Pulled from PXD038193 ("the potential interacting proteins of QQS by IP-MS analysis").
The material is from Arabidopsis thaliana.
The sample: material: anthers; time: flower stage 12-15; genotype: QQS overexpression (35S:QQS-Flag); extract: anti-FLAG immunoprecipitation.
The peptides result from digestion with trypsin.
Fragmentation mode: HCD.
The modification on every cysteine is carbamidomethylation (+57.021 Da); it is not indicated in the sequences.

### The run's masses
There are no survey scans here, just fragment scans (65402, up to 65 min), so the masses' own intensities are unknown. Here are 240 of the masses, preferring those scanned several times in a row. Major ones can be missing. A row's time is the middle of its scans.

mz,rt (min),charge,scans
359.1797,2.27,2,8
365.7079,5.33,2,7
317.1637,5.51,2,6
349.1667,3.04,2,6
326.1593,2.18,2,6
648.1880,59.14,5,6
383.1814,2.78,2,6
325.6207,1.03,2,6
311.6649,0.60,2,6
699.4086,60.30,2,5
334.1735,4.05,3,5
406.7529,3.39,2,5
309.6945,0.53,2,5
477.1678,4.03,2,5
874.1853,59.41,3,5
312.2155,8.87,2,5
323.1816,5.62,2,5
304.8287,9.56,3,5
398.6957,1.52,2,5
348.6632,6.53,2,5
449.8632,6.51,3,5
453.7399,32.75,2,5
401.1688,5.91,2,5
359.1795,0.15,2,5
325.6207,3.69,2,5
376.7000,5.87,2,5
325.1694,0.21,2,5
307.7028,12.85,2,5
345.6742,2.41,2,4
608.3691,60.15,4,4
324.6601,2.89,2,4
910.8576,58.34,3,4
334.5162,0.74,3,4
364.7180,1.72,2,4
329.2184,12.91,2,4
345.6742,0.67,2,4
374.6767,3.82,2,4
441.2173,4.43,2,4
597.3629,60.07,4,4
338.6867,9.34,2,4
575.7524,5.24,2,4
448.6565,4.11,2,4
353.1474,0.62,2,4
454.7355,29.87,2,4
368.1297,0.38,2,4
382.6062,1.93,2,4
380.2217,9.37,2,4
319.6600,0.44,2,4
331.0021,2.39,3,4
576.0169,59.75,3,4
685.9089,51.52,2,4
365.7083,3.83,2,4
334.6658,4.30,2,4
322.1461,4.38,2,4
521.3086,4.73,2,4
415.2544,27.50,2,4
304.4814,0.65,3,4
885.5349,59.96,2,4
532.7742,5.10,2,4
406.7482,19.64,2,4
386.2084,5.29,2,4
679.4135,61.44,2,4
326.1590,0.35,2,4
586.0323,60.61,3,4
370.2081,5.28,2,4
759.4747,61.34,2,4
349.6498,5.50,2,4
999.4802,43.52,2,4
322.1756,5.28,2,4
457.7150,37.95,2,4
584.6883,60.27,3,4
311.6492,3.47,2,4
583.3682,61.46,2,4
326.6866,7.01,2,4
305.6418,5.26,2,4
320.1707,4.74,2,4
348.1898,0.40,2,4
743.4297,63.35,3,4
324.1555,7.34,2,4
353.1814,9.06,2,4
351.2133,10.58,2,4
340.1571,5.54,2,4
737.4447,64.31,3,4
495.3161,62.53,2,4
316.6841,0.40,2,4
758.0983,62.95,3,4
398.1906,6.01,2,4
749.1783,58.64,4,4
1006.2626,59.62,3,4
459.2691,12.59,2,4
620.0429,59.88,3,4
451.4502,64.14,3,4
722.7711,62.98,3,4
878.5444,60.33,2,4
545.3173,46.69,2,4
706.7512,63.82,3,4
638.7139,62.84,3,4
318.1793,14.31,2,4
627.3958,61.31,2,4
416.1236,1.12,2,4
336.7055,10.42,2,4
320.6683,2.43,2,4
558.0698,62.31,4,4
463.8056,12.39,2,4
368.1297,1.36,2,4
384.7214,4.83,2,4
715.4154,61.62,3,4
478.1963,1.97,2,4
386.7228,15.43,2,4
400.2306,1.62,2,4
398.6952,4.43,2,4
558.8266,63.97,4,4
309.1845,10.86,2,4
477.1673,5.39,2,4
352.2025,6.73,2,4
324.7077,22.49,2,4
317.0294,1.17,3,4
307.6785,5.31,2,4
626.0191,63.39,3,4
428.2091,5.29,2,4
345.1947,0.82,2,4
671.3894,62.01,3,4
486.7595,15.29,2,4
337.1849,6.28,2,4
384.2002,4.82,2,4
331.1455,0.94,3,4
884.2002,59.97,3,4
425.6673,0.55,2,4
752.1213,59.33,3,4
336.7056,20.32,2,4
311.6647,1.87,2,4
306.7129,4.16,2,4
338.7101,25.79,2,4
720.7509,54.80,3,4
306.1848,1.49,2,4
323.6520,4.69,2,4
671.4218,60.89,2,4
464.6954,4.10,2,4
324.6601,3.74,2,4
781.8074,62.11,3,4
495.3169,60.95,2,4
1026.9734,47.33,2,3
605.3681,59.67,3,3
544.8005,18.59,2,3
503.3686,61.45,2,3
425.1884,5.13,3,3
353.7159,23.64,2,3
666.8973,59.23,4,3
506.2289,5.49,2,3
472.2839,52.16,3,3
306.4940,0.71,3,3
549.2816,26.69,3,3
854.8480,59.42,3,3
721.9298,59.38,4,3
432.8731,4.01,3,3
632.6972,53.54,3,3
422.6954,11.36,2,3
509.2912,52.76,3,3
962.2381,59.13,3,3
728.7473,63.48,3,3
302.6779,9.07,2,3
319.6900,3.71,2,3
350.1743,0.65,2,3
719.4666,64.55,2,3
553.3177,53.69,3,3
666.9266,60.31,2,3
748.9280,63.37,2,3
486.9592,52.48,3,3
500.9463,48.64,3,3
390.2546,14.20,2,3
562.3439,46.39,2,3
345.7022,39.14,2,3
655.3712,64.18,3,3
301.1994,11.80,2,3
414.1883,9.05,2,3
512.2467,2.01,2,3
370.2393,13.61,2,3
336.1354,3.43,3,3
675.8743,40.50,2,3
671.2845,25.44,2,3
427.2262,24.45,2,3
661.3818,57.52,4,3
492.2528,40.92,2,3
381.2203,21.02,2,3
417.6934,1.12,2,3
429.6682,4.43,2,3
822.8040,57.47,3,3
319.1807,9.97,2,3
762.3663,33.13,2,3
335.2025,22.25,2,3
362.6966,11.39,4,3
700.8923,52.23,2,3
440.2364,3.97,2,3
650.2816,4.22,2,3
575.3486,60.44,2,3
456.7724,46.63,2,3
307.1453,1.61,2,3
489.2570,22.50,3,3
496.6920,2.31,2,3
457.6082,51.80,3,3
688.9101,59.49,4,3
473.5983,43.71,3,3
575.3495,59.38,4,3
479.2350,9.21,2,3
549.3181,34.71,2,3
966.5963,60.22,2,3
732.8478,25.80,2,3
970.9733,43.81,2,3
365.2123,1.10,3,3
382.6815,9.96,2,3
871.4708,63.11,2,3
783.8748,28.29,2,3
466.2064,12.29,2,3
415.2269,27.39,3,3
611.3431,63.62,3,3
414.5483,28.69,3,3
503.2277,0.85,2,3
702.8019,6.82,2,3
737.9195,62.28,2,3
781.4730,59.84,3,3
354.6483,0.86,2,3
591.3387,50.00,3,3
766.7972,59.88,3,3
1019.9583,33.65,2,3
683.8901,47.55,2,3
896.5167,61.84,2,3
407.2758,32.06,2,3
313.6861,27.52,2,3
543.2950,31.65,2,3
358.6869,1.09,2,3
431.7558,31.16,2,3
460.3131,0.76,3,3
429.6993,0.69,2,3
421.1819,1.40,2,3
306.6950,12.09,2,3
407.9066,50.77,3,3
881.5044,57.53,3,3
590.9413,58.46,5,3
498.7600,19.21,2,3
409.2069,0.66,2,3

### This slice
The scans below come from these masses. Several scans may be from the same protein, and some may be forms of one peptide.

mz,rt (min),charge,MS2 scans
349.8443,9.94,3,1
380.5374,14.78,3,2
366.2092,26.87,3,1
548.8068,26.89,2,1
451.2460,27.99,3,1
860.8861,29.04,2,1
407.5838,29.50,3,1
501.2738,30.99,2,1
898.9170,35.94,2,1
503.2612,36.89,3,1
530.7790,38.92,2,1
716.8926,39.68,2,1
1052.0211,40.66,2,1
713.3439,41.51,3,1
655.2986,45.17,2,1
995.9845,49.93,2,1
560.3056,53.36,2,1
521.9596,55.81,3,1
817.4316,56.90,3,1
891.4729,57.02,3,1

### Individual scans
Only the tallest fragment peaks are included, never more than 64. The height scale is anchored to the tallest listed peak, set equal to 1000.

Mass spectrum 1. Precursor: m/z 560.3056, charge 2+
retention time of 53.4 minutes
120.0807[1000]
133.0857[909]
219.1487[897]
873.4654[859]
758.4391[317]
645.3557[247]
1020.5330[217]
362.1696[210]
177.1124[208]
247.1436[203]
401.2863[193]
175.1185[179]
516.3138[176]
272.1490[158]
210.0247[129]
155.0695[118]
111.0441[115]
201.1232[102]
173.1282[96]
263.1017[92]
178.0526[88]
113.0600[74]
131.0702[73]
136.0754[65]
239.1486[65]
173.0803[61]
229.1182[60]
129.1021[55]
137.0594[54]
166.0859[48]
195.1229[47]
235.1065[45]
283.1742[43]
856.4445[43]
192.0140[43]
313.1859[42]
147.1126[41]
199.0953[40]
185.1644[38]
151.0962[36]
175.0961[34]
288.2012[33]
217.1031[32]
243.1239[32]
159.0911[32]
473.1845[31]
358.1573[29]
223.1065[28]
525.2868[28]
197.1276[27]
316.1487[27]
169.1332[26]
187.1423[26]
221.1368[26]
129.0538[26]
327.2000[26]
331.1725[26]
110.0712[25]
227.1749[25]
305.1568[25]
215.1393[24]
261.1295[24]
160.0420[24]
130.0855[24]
Best candidate: VFDLEDLLR
Reliability: secure
Marked peaks: immonium F (120.0807); y1 (175.1185); internal-DL-CO (201.1232); a2 (219.1487); internal-LL (227.1749); internal-DL (229.1182); internal-FD-CO (235.1065); b2 (247.1436); internal-FD (263.1017); y2 (288.2012); internal-DLE (358.1573); b3 (362.1696); y3 (401.2863); internal-DLED (473.1845); y4 (516.3138); y5 (645.3557); y6 (758.4391); y7-NH3 (856.4445); y7 (873.4654); y8 (1020.5330)

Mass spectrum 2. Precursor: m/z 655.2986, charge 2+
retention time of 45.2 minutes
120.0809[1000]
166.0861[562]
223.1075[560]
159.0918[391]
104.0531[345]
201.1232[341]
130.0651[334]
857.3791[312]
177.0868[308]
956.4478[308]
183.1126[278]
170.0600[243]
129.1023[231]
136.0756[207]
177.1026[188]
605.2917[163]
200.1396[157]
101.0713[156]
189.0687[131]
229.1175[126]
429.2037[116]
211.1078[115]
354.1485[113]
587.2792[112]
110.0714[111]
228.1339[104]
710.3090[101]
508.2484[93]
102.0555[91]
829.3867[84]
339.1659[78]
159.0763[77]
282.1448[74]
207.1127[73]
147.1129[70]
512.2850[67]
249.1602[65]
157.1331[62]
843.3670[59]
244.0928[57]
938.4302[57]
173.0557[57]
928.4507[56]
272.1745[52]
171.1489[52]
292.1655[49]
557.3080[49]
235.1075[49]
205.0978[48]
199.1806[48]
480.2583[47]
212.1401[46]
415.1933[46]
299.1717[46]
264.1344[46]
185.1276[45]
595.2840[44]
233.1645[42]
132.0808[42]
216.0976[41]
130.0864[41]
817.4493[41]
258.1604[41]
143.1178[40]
Best candidate: IADAHSDFVMGF
Reliability: secure
Marked peaks: immonium M (104.0531); immonium H (110.0714); immonium F (120.0809); a2 (157.1331); y1 (166.0861); b2 (185.1276); internal-MG (189.0687); y2-H2O (205.0978); y2 (223.1075); b3-H2O (282.1448); y3 (354.1485); a5 (480.2583); b5 (508.2484); b6 (595.2840); b7 (710.3090); a8 (829.3867); b8 (857.3791); a9 (928.4507); b9-H2O (938.4302); b9 (956.4478)

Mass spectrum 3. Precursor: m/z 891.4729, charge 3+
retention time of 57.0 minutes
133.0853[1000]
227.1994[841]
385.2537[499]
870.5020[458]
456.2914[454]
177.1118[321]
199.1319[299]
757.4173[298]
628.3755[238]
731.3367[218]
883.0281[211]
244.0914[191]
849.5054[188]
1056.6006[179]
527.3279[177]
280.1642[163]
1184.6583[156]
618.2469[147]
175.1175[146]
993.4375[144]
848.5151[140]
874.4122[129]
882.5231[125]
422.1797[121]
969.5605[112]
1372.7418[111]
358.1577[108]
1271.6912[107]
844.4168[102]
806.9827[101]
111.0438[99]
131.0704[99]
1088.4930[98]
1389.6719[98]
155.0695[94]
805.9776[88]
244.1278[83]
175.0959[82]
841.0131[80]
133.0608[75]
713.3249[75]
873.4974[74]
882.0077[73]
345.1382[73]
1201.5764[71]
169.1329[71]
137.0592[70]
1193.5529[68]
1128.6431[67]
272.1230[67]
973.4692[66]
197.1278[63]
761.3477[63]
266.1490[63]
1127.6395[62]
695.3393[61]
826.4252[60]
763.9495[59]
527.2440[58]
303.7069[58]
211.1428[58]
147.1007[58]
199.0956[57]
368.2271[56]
Best candidate: DQTCLIIEDLVTSGASVLETAAPLR
Reliability: probable
Marked peaks: y1 (175.1175); internal-PL (211.1428); b2 (244.0914); internal-TAA (244.1278); b3 (345.1382); internal-IED (358.1577); y3-NH3 (368.2271); y3 (385.2537); y4 (456.2914); y5 (527.3279); b5 (618.2469); y6 (628.3755); b6-H2O (713.3249); b6 (731.3367); y7 (757.4173); b7 (844.4168); y8 (870.5020); y9 (969.5605); b8 (973.4692); y10 (1056.6006); b9 (1088.4930); y11 (1127.6395); y11 13C (1128.6431); y12 (1184.6583); b10 (1201.5764); y13 (1271.6912); y14 (1372.7418)

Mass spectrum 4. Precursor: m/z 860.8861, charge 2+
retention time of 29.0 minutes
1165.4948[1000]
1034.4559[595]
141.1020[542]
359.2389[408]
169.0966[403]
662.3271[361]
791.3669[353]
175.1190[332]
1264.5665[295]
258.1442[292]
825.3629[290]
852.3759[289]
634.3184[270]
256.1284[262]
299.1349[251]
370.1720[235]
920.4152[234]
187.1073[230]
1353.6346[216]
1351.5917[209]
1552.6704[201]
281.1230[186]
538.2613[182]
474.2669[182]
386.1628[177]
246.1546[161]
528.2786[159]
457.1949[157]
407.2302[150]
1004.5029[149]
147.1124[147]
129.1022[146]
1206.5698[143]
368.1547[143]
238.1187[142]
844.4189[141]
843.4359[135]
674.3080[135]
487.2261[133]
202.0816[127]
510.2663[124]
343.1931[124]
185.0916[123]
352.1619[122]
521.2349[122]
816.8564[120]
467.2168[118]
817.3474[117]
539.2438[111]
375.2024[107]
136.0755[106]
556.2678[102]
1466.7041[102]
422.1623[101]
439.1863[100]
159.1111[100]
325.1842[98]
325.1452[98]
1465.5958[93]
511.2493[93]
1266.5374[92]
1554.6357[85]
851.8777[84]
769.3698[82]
Best candidate: APSNSVMNEEGMDLAR
Reliability: secure
Marked peaks: a2 (141.1020); internal-SV-CO (159.1111); b2 (169.0966); y1 (175.1190); internal-PS (185.0916); internal-SV (187.1073); internal-SN (202.0816); b3-H2O (238.1187); y2 (246.1546); b3 (256.1284); internal-PSN-H2O (281.1230); internal-PSN (299.1349); b4-H2O (352.1619); y3 (359.2389); b4 (370.1720); internal-PSNS (386.1628); b5-H2O (439.1863); y4 (474.2669); a6 (528.2786); b6-H2O (538.2613); b6-NH3 (539.2438); b6 (556.2678); y6 (662.3271); y7 (791.3669); y15-NH3 2+ (816.8564); y15 2+ (825.3629); p-H2O 2+ (851.8777); p-NH3 2+ (852.3759); y8 (920.4152); y9 (1034.4559); y10 (1165.4948); y11 (1264.5665); y12 (1351.5917); y14 (1552.6704)

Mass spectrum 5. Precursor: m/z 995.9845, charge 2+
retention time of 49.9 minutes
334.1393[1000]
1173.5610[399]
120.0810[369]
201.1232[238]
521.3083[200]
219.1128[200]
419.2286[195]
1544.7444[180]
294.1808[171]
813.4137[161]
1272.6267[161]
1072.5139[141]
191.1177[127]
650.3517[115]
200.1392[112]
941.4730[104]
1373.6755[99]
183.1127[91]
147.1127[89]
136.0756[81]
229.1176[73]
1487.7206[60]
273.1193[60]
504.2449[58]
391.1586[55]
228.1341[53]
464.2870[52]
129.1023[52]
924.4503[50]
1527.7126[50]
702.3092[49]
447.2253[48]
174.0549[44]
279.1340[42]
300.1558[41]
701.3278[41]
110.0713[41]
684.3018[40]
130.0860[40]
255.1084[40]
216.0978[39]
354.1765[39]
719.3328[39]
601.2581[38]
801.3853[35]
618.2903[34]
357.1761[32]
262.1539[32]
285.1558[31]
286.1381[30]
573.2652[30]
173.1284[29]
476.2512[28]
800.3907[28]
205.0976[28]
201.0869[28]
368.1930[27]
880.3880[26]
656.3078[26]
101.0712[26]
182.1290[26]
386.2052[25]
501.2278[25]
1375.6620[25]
Best candidate: FADIGNTVTMQYEGGIFK
Reliability: secure
Marked peaks: immonium Q (101.0712); immonium F (120.0810); y1-H2O (129.1023); y1-NH3 (130.0860); immonium Y (136.0756); y1 (147.1127); internal-TV-CO (173.1284); internal-TV-H2O (183.1127); a2 (191.1177); internal-TV (201.1232); internal-NT (216.0978); b2 (219.1128); internal-GGI (228.1341); internal-DI (229.1176); internal-GNT-H2O (255.1084); internal-GNT (273.1193); internal-IGN (285.1558); internal-DIG (286.1381); y2 (294.1808); internal-ADI (300.1558); b3 (334.1393); internal-ADIG (357.1761); internal-IGNT (386.2052); a4 (419.2286); b4 (447.2253); y4 (464.2870); a5 (476.2512); b5 (504.2449); y5 (521.3083); b6-NH3 (601.2581); b6 (618.2903); y6 (650.3517); b7-H2O (701.3278); b7-NH3 (702.3092); b7 (719.3328); b8-H2O (800.3907); b8-NH3 (801.3853); y7 (813.4137); y8-NH3 (924.4503); y8 (941.4730); y9 (1072.5139); y10 (1173.5610); y11 (1272.6267); y12 (1373.6755); y13 (1487.7206); y14-NH3 (1527.7126); y14 (1544.7444)

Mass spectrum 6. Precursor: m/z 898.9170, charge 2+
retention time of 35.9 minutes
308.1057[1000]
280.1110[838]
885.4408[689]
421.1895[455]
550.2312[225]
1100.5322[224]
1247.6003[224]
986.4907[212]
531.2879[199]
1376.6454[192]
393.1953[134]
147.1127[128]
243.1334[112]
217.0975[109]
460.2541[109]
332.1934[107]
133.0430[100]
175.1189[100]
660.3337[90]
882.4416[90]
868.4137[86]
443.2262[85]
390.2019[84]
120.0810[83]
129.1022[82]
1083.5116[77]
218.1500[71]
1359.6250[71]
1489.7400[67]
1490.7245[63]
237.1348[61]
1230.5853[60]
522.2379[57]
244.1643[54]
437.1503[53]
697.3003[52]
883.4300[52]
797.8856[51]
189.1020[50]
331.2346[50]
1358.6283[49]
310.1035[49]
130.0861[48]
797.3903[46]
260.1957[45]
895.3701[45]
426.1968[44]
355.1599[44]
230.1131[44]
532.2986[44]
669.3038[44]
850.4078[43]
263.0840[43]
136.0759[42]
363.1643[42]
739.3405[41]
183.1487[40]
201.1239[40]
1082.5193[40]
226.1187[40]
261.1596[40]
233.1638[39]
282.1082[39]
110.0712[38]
Best candidate: CFIEFNTPQEAQNAK
Reliability: secure
Marked peaks: immonium F (120.0810); y1-H2O (129.1022); y1-NH3 (130.0861); a1 (133.0430); y1 (147.1127); y2-NH3 (201.1239); y2 (218.1500); internal-PQ (226.1187); internal-FI-CO (233.1638); internal-IE (243.1334); internal-FI (261.1596); a2 (280.1110); b2 (308.1057); y3 (332.1934); internal-PQE (355.1599); internal-FNT (363.1643); internal-FIE (390.2019); a3 (393.1953); b3 (421.1895); internal-PQEA (426.1968); y8 2+ (443.2262); y4 (460.2541); a4 (522.2379); y5 (531.2879); b4 (550.2312); y6 (660.3337); a5 (669.3038); b5 (697.3003); y8-NH3 (868.4137); y8 (885.4408); b7-NH3 (895.3701); y9 (986.4907); y10-H2O (1082.5193); y10-NH3 (1083.5116); y10 (1100.5322); y11-NH3 (1230.5853); y11 (1247.6003); y12-H2O (1358.6283); y12-NH3 (1359.6250); y12 (1376.6454); y13 (1489.7400)

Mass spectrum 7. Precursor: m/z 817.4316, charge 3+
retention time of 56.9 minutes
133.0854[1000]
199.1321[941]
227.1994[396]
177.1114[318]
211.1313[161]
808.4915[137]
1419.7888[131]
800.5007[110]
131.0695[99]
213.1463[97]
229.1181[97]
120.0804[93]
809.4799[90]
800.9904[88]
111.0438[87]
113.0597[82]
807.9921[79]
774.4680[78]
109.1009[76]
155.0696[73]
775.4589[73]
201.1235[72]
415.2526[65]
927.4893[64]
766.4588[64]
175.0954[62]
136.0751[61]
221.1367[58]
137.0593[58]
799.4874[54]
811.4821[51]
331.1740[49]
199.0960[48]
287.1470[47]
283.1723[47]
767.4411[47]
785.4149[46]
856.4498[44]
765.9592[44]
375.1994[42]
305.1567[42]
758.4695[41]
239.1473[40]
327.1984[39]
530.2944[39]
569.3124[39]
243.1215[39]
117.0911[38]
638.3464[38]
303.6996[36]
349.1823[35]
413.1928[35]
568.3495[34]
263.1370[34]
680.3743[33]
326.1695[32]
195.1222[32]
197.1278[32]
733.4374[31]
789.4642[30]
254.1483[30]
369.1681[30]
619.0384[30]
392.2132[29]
Best candidate: DLSQPIDVGVLDATVAAFFVTGSK
Reliability: probable
Marked peaks: immonium F (120.0804); a2 (201.1235); b2 (229.1181); y4 (392.2132); y6 (638.3464); y7 (785.4149); y8 (856.4498); y9 (927.4893)

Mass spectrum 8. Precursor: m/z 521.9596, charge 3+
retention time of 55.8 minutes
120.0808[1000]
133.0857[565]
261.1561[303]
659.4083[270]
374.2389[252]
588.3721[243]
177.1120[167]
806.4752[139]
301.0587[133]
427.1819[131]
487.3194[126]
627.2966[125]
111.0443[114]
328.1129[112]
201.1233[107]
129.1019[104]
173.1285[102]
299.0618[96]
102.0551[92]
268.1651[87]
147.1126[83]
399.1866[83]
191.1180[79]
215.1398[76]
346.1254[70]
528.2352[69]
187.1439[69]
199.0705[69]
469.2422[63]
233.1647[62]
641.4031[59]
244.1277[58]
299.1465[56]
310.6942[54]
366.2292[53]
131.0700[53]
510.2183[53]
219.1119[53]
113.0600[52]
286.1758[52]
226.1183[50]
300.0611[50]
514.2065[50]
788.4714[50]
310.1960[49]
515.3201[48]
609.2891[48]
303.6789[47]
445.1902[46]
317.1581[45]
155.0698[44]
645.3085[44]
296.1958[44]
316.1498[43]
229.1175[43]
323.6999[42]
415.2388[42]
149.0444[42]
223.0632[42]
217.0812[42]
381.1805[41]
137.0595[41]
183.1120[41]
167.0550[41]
Best candidate: ESEVLSLFATIINK
Reliability: secure
Marked peaks: a1 (102.0551); immonium F (120.0808); y1-H2O (129.1019); y1 (147.1126); internal-LS-CO (173.1285); internal-LS-H2O (183.1120); internal-TI-CO (187.1439); internal-FA-CO (191.1180); b2-H2O (199.0705); internal-LS (201.1233); internal-TI (215.1398); b2 (217.0812); internal-FA (219.1119); internal-EV (229.1175); y2-NH3 (244.1277); y2 (261.1561); y5-NH3 2+ (286.1758); internal-SEV (316.1498); b3-H2O (328.1129); b3 (346.1254); y3 (374.2389); b4-H2O (427.1819); b4 (445.1902); y4 (487.3194); y5 (588.3721); b6-H2O (627.2966); y6-H2O (641.4031); b6 (645.3085); y6 (659.4083); y7-H2O (788.4714); y7 (806.4752)

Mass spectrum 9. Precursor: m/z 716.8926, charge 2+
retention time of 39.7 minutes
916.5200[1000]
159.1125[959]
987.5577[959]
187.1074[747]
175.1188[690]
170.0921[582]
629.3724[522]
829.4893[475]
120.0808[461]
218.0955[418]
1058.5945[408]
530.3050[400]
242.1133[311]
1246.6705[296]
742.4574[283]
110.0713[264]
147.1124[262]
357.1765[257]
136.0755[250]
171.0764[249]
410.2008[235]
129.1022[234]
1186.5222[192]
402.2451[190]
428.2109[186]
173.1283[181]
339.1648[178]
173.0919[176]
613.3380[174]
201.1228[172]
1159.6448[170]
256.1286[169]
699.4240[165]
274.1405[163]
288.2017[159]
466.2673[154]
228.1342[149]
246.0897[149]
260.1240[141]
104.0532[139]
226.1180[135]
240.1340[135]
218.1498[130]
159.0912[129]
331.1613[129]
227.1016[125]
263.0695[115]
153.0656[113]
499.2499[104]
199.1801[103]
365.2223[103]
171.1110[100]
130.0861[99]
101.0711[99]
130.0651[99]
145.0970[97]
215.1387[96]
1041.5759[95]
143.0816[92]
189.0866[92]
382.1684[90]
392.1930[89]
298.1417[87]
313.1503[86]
Best candidate: SVSTAASSLVQNLR
Reliability: secure
Marked peaks: immonium Q (101.0711); internal-AA (143.0816); internal-TA-CO (145.0970); a2 (159.1125); internal-ST-H2O (171.0764); internal-TA (173.0919); internal-SL-CO (173.1283); y1 (175.1188); b2 (187.1074); internal-ST (189.0866); internal-SL (201.1228); internal-VQ (228.1342); internal-STA-H2O (242.1133); b3-H2O (256.1286); internal-STA (260.1240); b3 (274.1405); y2 (288.2017); internal-STAA (331.1613); b4-H2O (357.1765); y3 (402.2451); b5-H2O (428.2109); b6-H2O (499.2499); y4 (530.3050); y5 (629.3724); y6 (742.4574); y7 (829.4893); y8 (916.5200); y9 (987.5577); y10-NH3 (1041.5759); y10 (1058.5945); y11 (1159.6448); y12 (1246.6705)

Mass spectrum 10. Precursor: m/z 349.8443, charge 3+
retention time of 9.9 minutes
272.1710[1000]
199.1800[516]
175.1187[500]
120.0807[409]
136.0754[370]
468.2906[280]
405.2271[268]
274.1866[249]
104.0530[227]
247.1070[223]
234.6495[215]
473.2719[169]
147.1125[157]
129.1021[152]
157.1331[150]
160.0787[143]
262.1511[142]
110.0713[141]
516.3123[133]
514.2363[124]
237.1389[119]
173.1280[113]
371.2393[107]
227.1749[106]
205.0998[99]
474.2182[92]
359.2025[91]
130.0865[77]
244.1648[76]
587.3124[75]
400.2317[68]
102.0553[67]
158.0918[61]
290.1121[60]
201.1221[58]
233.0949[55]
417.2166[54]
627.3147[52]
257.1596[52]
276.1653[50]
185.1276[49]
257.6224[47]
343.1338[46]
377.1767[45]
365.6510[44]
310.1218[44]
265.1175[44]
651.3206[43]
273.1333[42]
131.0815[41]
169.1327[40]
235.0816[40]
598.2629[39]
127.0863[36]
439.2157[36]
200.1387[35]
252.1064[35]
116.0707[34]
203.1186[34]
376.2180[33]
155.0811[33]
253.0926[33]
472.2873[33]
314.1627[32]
Best candidate: IGSYIHDSR
Reliability: secure
Marked peaks: immonium H (110.0713); immonium Y (136.0754); y1-NH3 (158.0918); y1 (175.1187); y4 2+ (257.6224); y2 (262.1511); y5 2+ (314.1627); y3 (377.1767); y7 2+ (439.2157); y4 (514.2363); y5 (627.3147)

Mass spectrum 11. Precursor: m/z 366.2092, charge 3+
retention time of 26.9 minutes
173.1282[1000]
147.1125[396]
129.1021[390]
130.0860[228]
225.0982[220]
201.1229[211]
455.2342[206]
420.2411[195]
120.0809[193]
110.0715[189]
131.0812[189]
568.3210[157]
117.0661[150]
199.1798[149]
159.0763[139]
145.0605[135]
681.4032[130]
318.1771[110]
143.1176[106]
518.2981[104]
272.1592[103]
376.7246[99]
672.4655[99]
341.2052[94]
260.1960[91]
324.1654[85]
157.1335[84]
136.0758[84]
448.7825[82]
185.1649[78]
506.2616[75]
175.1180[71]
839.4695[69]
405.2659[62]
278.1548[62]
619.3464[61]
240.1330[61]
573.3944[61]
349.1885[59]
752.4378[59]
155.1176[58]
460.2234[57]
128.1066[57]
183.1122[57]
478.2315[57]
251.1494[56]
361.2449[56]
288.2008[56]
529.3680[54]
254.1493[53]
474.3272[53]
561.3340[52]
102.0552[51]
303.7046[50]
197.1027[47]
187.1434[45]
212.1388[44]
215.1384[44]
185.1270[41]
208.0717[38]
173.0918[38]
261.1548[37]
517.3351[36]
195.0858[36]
Best candidate: GSLSALLHGNK
Reliability: probable
Other candidates: GSLSAILHGNK [outside chance]
I/L variants: identical fragment masses.
Marked peaks, taking the likeliest candidate: immonium H (110.0715); a2 (117.0661); y1-H2O (129.1021); y1-NH3 (130.0860); y2 2+ (131.0812); b2 (145.0605); y1 (147.1125); b3-H2O (240.1330); internal-LSA-H2O (254.1493); y2 (261.1548); internal-LSA (272.1592); y3 (318.1771); y6 2+ (341.2052); y7 2+ (376.7246); y8 2+ (420.2411); y4 (455.2342); y5 (568.3210); y6 (681.4032); y7 (752.4378); y8 (839.4695)

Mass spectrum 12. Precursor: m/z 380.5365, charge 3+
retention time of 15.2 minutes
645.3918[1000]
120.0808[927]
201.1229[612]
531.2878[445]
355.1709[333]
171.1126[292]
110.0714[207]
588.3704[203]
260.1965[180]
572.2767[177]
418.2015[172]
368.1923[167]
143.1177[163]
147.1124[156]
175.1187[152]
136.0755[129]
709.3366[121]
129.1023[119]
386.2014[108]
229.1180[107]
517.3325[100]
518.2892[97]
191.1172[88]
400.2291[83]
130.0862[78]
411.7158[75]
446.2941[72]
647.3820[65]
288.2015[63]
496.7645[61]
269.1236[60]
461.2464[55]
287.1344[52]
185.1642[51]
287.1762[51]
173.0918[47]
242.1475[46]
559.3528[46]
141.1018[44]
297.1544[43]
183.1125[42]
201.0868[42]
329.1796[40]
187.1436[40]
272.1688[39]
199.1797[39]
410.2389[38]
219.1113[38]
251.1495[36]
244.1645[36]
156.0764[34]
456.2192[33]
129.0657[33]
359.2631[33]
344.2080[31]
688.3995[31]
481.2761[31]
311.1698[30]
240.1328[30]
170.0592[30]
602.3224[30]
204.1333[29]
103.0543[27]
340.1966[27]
Best candidate: FAVIHGDQPR
Reliability: secure
Marked peaks: immonium H (110.0714); immonium F (120.0808); y1 (175.1187); a2 (191.1172); b2 (219.1113); y2 (272.1688); y6 2+ (355.1709); y3 (400.2291); y7 2+ (411.7158); y8 2+ (461.2464); y9 2+ (496.7645); y5 (572.2767); y6 (709.3366)

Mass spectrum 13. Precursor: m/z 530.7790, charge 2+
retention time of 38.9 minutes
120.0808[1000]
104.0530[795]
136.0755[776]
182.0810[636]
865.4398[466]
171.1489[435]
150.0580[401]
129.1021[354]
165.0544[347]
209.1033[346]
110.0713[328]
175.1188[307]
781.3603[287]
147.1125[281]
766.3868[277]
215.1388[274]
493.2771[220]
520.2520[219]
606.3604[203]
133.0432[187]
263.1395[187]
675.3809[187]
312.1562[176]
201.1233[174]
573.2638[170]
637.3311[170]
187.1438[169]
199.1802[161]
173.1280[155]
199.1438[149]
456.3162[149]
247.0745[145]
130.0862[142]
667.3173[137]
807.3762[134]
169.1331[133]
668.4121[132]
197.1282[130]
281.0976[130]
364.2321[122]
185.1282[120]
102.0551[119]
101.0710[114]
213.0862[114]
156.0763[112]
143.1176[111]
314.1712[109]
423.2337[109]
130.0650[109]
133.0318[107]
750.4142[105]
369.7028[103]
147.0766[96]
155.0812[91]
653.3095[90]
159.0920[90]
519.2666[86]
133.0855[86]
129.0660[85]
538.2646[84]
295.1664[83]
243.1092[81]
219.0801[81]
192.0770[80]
Best candidate: LIHELCLY
Reliability: favoured
Marked peaks: immonium E (102.0551); immonium H (110.0713); immonium C(cam) (133.0432); immonium Y (136.0755); y1 (182.0810); a2 (199.1802); y2 (295.1664); b3 (364.2321); b4 (493.2771); b5 (606.3604); b6 (766.3868)

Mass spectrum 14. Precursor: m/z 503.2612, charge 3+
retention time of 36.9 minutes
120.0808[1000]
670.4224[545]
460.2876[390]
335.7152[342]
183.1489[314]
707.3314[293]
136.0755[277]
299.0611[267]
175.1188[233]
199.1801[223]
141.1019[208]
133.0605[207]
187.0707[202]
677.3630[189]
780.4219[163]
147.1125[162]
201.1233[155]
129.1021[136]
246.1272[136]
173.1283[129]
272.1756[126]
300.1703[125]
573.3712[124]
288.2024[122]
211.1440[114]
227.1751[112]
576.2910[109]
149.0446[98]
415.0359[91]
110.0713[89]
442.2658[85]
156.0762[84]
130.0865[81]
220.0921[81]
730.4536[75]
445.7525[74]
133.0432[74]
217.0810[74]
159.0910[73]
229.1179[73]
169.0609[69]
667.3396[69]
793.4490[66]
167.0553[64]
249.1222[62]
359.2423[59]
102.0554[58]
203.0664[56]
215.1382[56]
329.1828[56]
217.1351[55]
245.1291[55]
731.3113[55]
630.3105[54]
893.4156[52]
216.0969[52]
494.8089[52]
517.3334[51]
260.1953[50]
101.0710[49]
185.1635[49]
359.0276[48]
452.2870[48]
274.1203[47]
Best candidate: VESELSSVCSGILK
Reliability: probable
Marked peaks: immonium E (102.0554); y1-H2O (129.1021); y1-NH3 (130.0865); immonium C(cam) (133.0432); y1 (147.1125); a2 (201.1233); b2 (229.1179); y2 (260.1953); y5 (517.3334); y6 (677.3630)

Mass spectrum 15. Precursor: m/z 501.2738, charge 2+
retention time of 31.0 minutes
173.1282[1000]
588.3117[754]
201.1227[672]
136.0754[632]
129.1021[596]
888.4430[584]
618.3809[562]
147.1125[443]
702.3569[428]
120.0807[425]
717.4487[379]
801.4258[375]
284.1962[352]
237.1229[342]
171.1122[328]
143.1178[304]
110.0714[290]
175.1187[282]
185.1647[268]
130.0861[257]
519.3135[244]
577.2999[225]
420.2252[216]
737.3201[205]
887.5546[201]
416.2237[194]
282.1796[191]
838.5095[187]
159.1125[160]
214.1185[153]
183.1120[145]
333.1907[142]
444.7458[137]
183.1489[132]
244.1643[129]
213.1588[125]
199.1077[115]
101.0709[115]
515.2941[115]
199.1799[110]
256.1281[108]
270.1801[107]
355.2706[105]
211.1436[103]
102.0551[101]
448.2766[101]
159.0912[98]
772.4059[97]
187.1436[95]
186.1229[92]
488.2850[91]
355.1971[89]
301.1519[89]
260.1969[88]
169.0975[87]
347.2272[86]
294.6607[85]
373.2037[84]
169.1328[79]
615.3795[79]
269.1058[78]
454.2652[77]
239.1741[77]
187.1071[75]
Best candidate: ISVNPASWK
Reliability: secure
Marked peaks: y1-H2O (129.1021); y1-NH3 (130.0861); y1 (147.1125); immonium W (159.0912); a2 (173.1282); b2-H2O (183.1120); b2 (201.1227); internal-PAS (256.1281); b3-H2O (282.1796); y5 2+ (294.6607); internal-SVN (301.1519); y2 (333.1907); y3 (420.2252); y5 (588.3117); y6 (702.3569); y7 (801.4258); y8 (888.4430)

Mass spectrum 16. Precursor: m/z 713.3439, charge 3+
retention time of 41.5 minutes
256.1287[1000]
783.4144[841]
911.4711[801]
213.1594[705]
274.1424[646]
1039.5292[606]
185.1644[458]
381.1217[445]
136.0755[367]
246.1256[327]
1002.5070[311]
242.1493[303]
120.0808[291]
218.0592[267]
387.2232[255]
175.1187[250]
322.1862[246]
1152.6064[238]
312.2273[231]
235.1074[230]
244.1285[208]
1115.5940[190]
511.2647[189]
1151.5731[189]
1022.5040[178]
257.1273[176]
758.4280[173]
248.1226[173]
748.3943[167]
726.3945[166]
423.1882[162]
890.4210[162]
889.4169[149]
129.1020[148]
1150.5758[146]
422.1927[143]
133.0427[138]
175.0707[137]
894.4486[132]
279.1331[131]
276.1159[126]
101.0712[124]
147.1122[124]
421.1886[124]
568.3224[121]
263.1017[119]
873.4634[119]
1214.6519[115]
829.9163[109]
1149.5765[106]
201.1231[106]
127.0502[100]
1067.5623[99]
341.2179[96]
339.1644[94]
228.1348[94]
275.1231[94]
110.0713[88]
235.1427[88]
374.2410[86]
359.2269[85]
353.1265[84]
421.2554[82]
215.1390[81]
Best candidate: CGYVYPSMIHATPGVQMVK
Reliability: probable
Marked peaks: immonium Q (101.0712); immonium H (110.0713); y1-H2O (129.1020); a1 (133.0427); immonium Y (136.0755); y1 (147.1122); b2 (218.0592); a3 (353.1265); b3 (381.1217); y14 2+ (748.3943); y7 (758.4280); y15 2+ (829.9163); y10 (1067.5623)
Apparently also in the isolation window: SSVLQQGGTFVFR [z=2] - b2 (175.0707); y1 (175.1187); y2 (322.1862); b4 (387.2232); y3 (421.2554); y4 (568.3224); y6 (726.3945); y7 (783.4144); y8 (911.4711); y9 (1039.5292); y10 (1152.6064)

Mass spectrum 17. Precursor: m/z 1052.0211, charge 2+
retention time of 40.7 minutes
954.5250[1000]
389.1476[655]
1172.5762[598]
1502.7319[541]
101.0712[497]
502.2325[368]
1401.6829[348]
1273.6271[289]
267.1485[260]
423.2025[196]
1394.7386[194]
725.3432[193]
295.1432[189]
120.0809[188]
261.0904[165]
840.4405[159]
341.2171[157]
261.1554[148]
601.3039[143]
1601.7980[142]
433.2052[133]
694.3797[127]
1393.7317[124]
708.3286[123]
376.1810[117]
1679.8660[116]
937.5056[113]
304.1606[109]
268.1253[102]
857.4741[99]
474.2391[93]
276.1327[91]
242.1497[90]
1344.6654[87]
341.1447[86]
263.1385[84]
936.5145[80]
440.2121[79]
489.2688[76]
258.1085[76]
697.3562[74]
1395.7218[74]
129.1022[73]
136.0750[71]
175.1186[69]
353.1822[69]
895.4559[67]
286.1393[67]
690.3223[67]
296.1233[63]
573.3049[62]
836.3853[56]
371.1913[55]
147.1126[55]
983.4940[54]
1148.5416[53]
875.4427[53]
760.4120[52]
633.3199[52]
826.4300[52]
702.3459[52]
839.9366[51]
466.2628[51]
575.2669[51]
Best candidate: MEQLVTGATPAEELTVEER
Reliability: secure
Marked peaks: immonium Q (101.0712); y1 (175.1186); b2 (261.0904); y2 (304.1606); internal-QLV (341.2171); internal-EQL-H2O (353.1822); internal-EQL (371.1913); b3 (389.1476); y3 (433.2052); a4 (474.2391); b4 (502.2325); a5 (573.3049); b5 (601.3039); y5 (633.3199); b6 (702.3459); y7 (875.4427); y10 (1172.5762); y11 (1273.6271); y12 (1344.6654); y13 (1401.6829); y14 (1502.7319); y15 (1601.7980)

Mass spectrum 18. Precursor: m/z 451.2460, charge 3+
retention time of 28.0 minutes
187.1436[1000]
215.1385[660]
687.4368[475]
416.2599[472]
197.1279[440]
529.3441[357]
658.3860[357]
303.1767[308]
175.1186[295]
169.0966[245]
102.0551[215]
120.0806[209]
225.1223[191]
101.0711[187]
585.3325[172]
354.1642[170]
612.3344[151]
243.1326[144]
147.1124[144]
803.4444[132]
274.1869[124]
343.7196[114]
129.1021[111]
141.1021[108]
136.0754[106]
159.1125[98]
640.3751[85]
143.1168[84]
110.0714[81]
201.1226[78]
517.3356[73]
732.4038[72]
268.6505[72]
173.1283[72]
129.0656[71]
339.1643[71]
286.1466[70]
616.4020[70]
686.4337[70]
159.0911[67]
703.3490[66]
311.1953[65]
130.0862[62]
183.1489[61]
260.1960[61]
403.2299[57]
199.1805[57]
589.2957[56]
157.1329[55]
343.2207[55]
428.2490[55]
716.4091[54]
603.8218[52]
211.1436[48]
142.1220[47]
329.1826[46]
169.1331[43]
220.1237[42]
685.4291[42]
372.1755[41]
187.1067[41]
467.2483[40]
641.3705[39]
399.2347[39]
Best candidate: GAGRPPLNWEVR
Reliability: probable
Marked peaks: a2 (101.0711); immonium E (102.0551); b2 (129.0656); immonium W (159.0911); y1 (175.1186); b5 2+ (220.1237); b6 2+ (268.6505); y2 (274.1869); y3 (403.2299); y10-NH3 2+ (603.8218); y10 2+ (612.3344); y5 (703.3490)

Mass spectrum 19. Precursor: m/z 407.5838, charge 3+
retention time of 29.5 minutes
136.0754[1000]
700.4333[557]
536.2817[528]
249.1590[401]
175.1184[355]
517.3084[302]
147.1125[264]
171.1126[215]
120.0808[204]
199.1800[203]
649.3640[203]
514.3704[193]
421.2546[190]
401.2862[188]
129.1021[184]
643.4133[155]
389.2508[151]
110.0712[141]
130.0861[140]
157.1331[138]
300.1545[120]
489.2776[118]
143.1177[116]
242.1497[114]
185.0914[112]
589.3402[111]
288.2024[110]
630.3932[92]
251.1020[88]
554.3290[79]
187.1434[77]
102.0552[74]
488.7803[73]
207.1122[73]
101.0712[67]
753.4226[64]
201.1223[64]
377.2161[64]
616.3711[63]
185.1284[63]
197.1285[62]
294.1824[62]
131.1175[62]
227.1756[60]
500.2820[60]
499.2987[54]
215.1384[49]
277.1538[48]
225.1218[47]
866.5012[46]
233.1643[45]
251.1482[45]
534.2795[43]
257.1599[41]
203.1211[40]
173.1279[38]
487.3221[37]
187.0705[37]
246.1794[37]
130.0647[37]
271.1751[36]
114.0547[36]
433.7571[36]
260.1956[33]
Best candidate: ILQLHEIGAVK
Reliability: secure
Marked peaks: immonium Q (101.0712); immonium E (102.0552); immonium H (110.0712); y1-H2O (129.1021); y1-NH3 (130.0861); y1 (147.1125); a2 (199.1800); b2 (227.1756); y2 (246.1794); b5-H2O 2+ (294.1824); y7 2+ (377.2161); y8 2+ (433.7571); y5 (487.3221); y9-H2O 2+ (488.7803); y9-NH3 2+ (489.2776); y10 2+ (554.3290); y6 (616.3711); y7 (753.4226); y8 (866.5012)

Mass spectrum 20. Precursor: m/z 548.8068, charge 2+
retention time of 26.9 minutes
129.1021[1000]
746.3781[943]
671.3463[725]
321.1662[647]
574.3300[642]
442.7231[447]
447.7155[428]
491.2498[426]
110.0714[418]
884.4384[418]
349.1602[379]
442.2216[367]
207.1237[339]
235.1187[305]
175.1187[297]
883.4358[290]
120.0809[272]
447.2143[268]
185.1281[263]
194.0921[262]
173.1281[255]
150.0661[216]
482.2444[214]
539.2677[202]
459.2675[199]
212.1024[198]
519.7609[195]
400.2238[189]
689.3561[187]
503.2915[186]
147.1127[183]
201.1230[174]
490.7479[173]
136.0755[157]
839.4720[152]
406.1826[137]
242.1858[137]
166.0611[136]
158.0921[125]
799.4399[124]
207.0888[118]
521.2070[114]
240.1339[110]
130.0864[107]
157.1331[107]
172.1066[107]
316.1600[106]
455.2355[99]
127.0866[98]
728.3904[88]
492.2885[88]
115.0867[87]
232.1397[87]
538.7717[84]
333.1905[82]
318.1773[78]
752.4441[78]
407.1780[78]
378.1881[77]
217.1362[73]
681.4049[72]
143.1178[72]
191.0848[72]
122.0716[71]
The same neutral mass as scan 11, in a different charge state and at about the same time. The peaks in common include that scan's y1, y3, y4, y6, y7 and y8.
Best candidate: GSLSALLHGNK
Reliability: probable
Other candidates: GSLSAILHGNK [outside chance]
I/L variants: identical fragment masses.
Marked peaks, taking the likeliest candidate: immonium H (110.0714); y1-H2O (129.1021); y1-NH3 (130.0864); y1 (147.1127); b3-H2O (240.1339); y3 (318.1773); y4 (455.2355); y6 (681.4049); y7 (752.4441); y8 (839.4720)

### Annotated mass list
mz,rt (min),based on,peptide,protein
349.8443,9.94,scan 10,IGSYIHDSR,PETs
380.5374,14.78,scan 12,FAVIHGDQPR,TIF3B1
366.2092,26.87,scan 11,GSLSALLHGNK,RLK902 (or a close relative)
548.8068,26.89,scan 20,GSLSALLHGNK,RLK902 (or a close relative)
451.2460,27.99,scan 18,GAGRPPLNWEVR,RLK902
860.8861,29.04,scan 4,APSNSVMNEEGMDLAR,RLK902
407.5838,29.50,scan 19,ILQLHEIGAVK,PYRE-F
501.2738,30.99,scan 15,ISVNPASWK,PYRE-F
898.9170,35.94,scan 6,CFIEFNTPQEAQNAK,TIF3B1
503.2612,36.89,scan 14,VESELSSVCSGILK,GRF6
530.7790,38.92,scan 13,LIHELCLY (uncertain),"XPO1 (or a close relative), if the peptide is right"
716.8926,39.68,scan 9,SVSTAASSLVQNLR,F13G24.260
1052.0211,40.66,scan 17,MEQLVTGATPAEELTVEER,GRF6
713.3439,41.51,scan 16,CGYVYPSMIHATPGVQMVK,PYRE-F
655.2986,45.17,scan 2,IADAHSDFVMGF,PYRE-F
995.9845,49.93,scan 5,FADIGNTVTMQYEGGIFK,PYRE-F
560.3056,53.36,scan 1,VFDLEDLLR,RLK902 (or a close relative)
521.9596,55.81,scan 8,ESEVLSLFATIINK,XPO1 (or a close relative)
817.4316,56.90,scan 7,DLSQPIDVGVLDATVAAFFVTGSK,XPO1
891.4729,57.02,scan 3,DQTCLIIEDLVTSGASVLETAAPLR,PYRE-F

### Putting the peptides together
- Scans 1, 4, 11, 18 and 20: 4 peptides of Probable inactive receptor kinase RLK902 (RLK902, Q9LVI6). These scans cover residues 357-365, 443-465 and 560-575 of its 647 residues. 2 of the peptides could also come from a close relative.
- Scans 2, 3, 5, 15, 16 and 19: 6 peptides of Uridine 5'-monophosphate synthase (PYRE-F, Q42586). These scans cover residues 8-18, 111-135, 306-323 and 380-419 of its 476 residues.
- Scans 6 and 12: 2 peptides of Eukaryotic translation initiation factor 3 subunit B (TIF3B1, Q9C5Z1). These scans cover residues 108-122 and 475-484 of its 712 residues.
- Scans 7 and 8: 2 peptides of Protein EXPORTIN 1A (XPO1, Q9SMV6). These scans cover residues 8-31 and 800-813 of its 1075 residues. 1 of the peptides could also come from a close relative. Scan 13 may belong here too.
- Scans 14 and 17: 2 peptides of 14-3-3-like protein G-BOX factor 14 lambda (GRF6, P48349). These scans cover residues 30-48 and 95-108 of its 248 residues.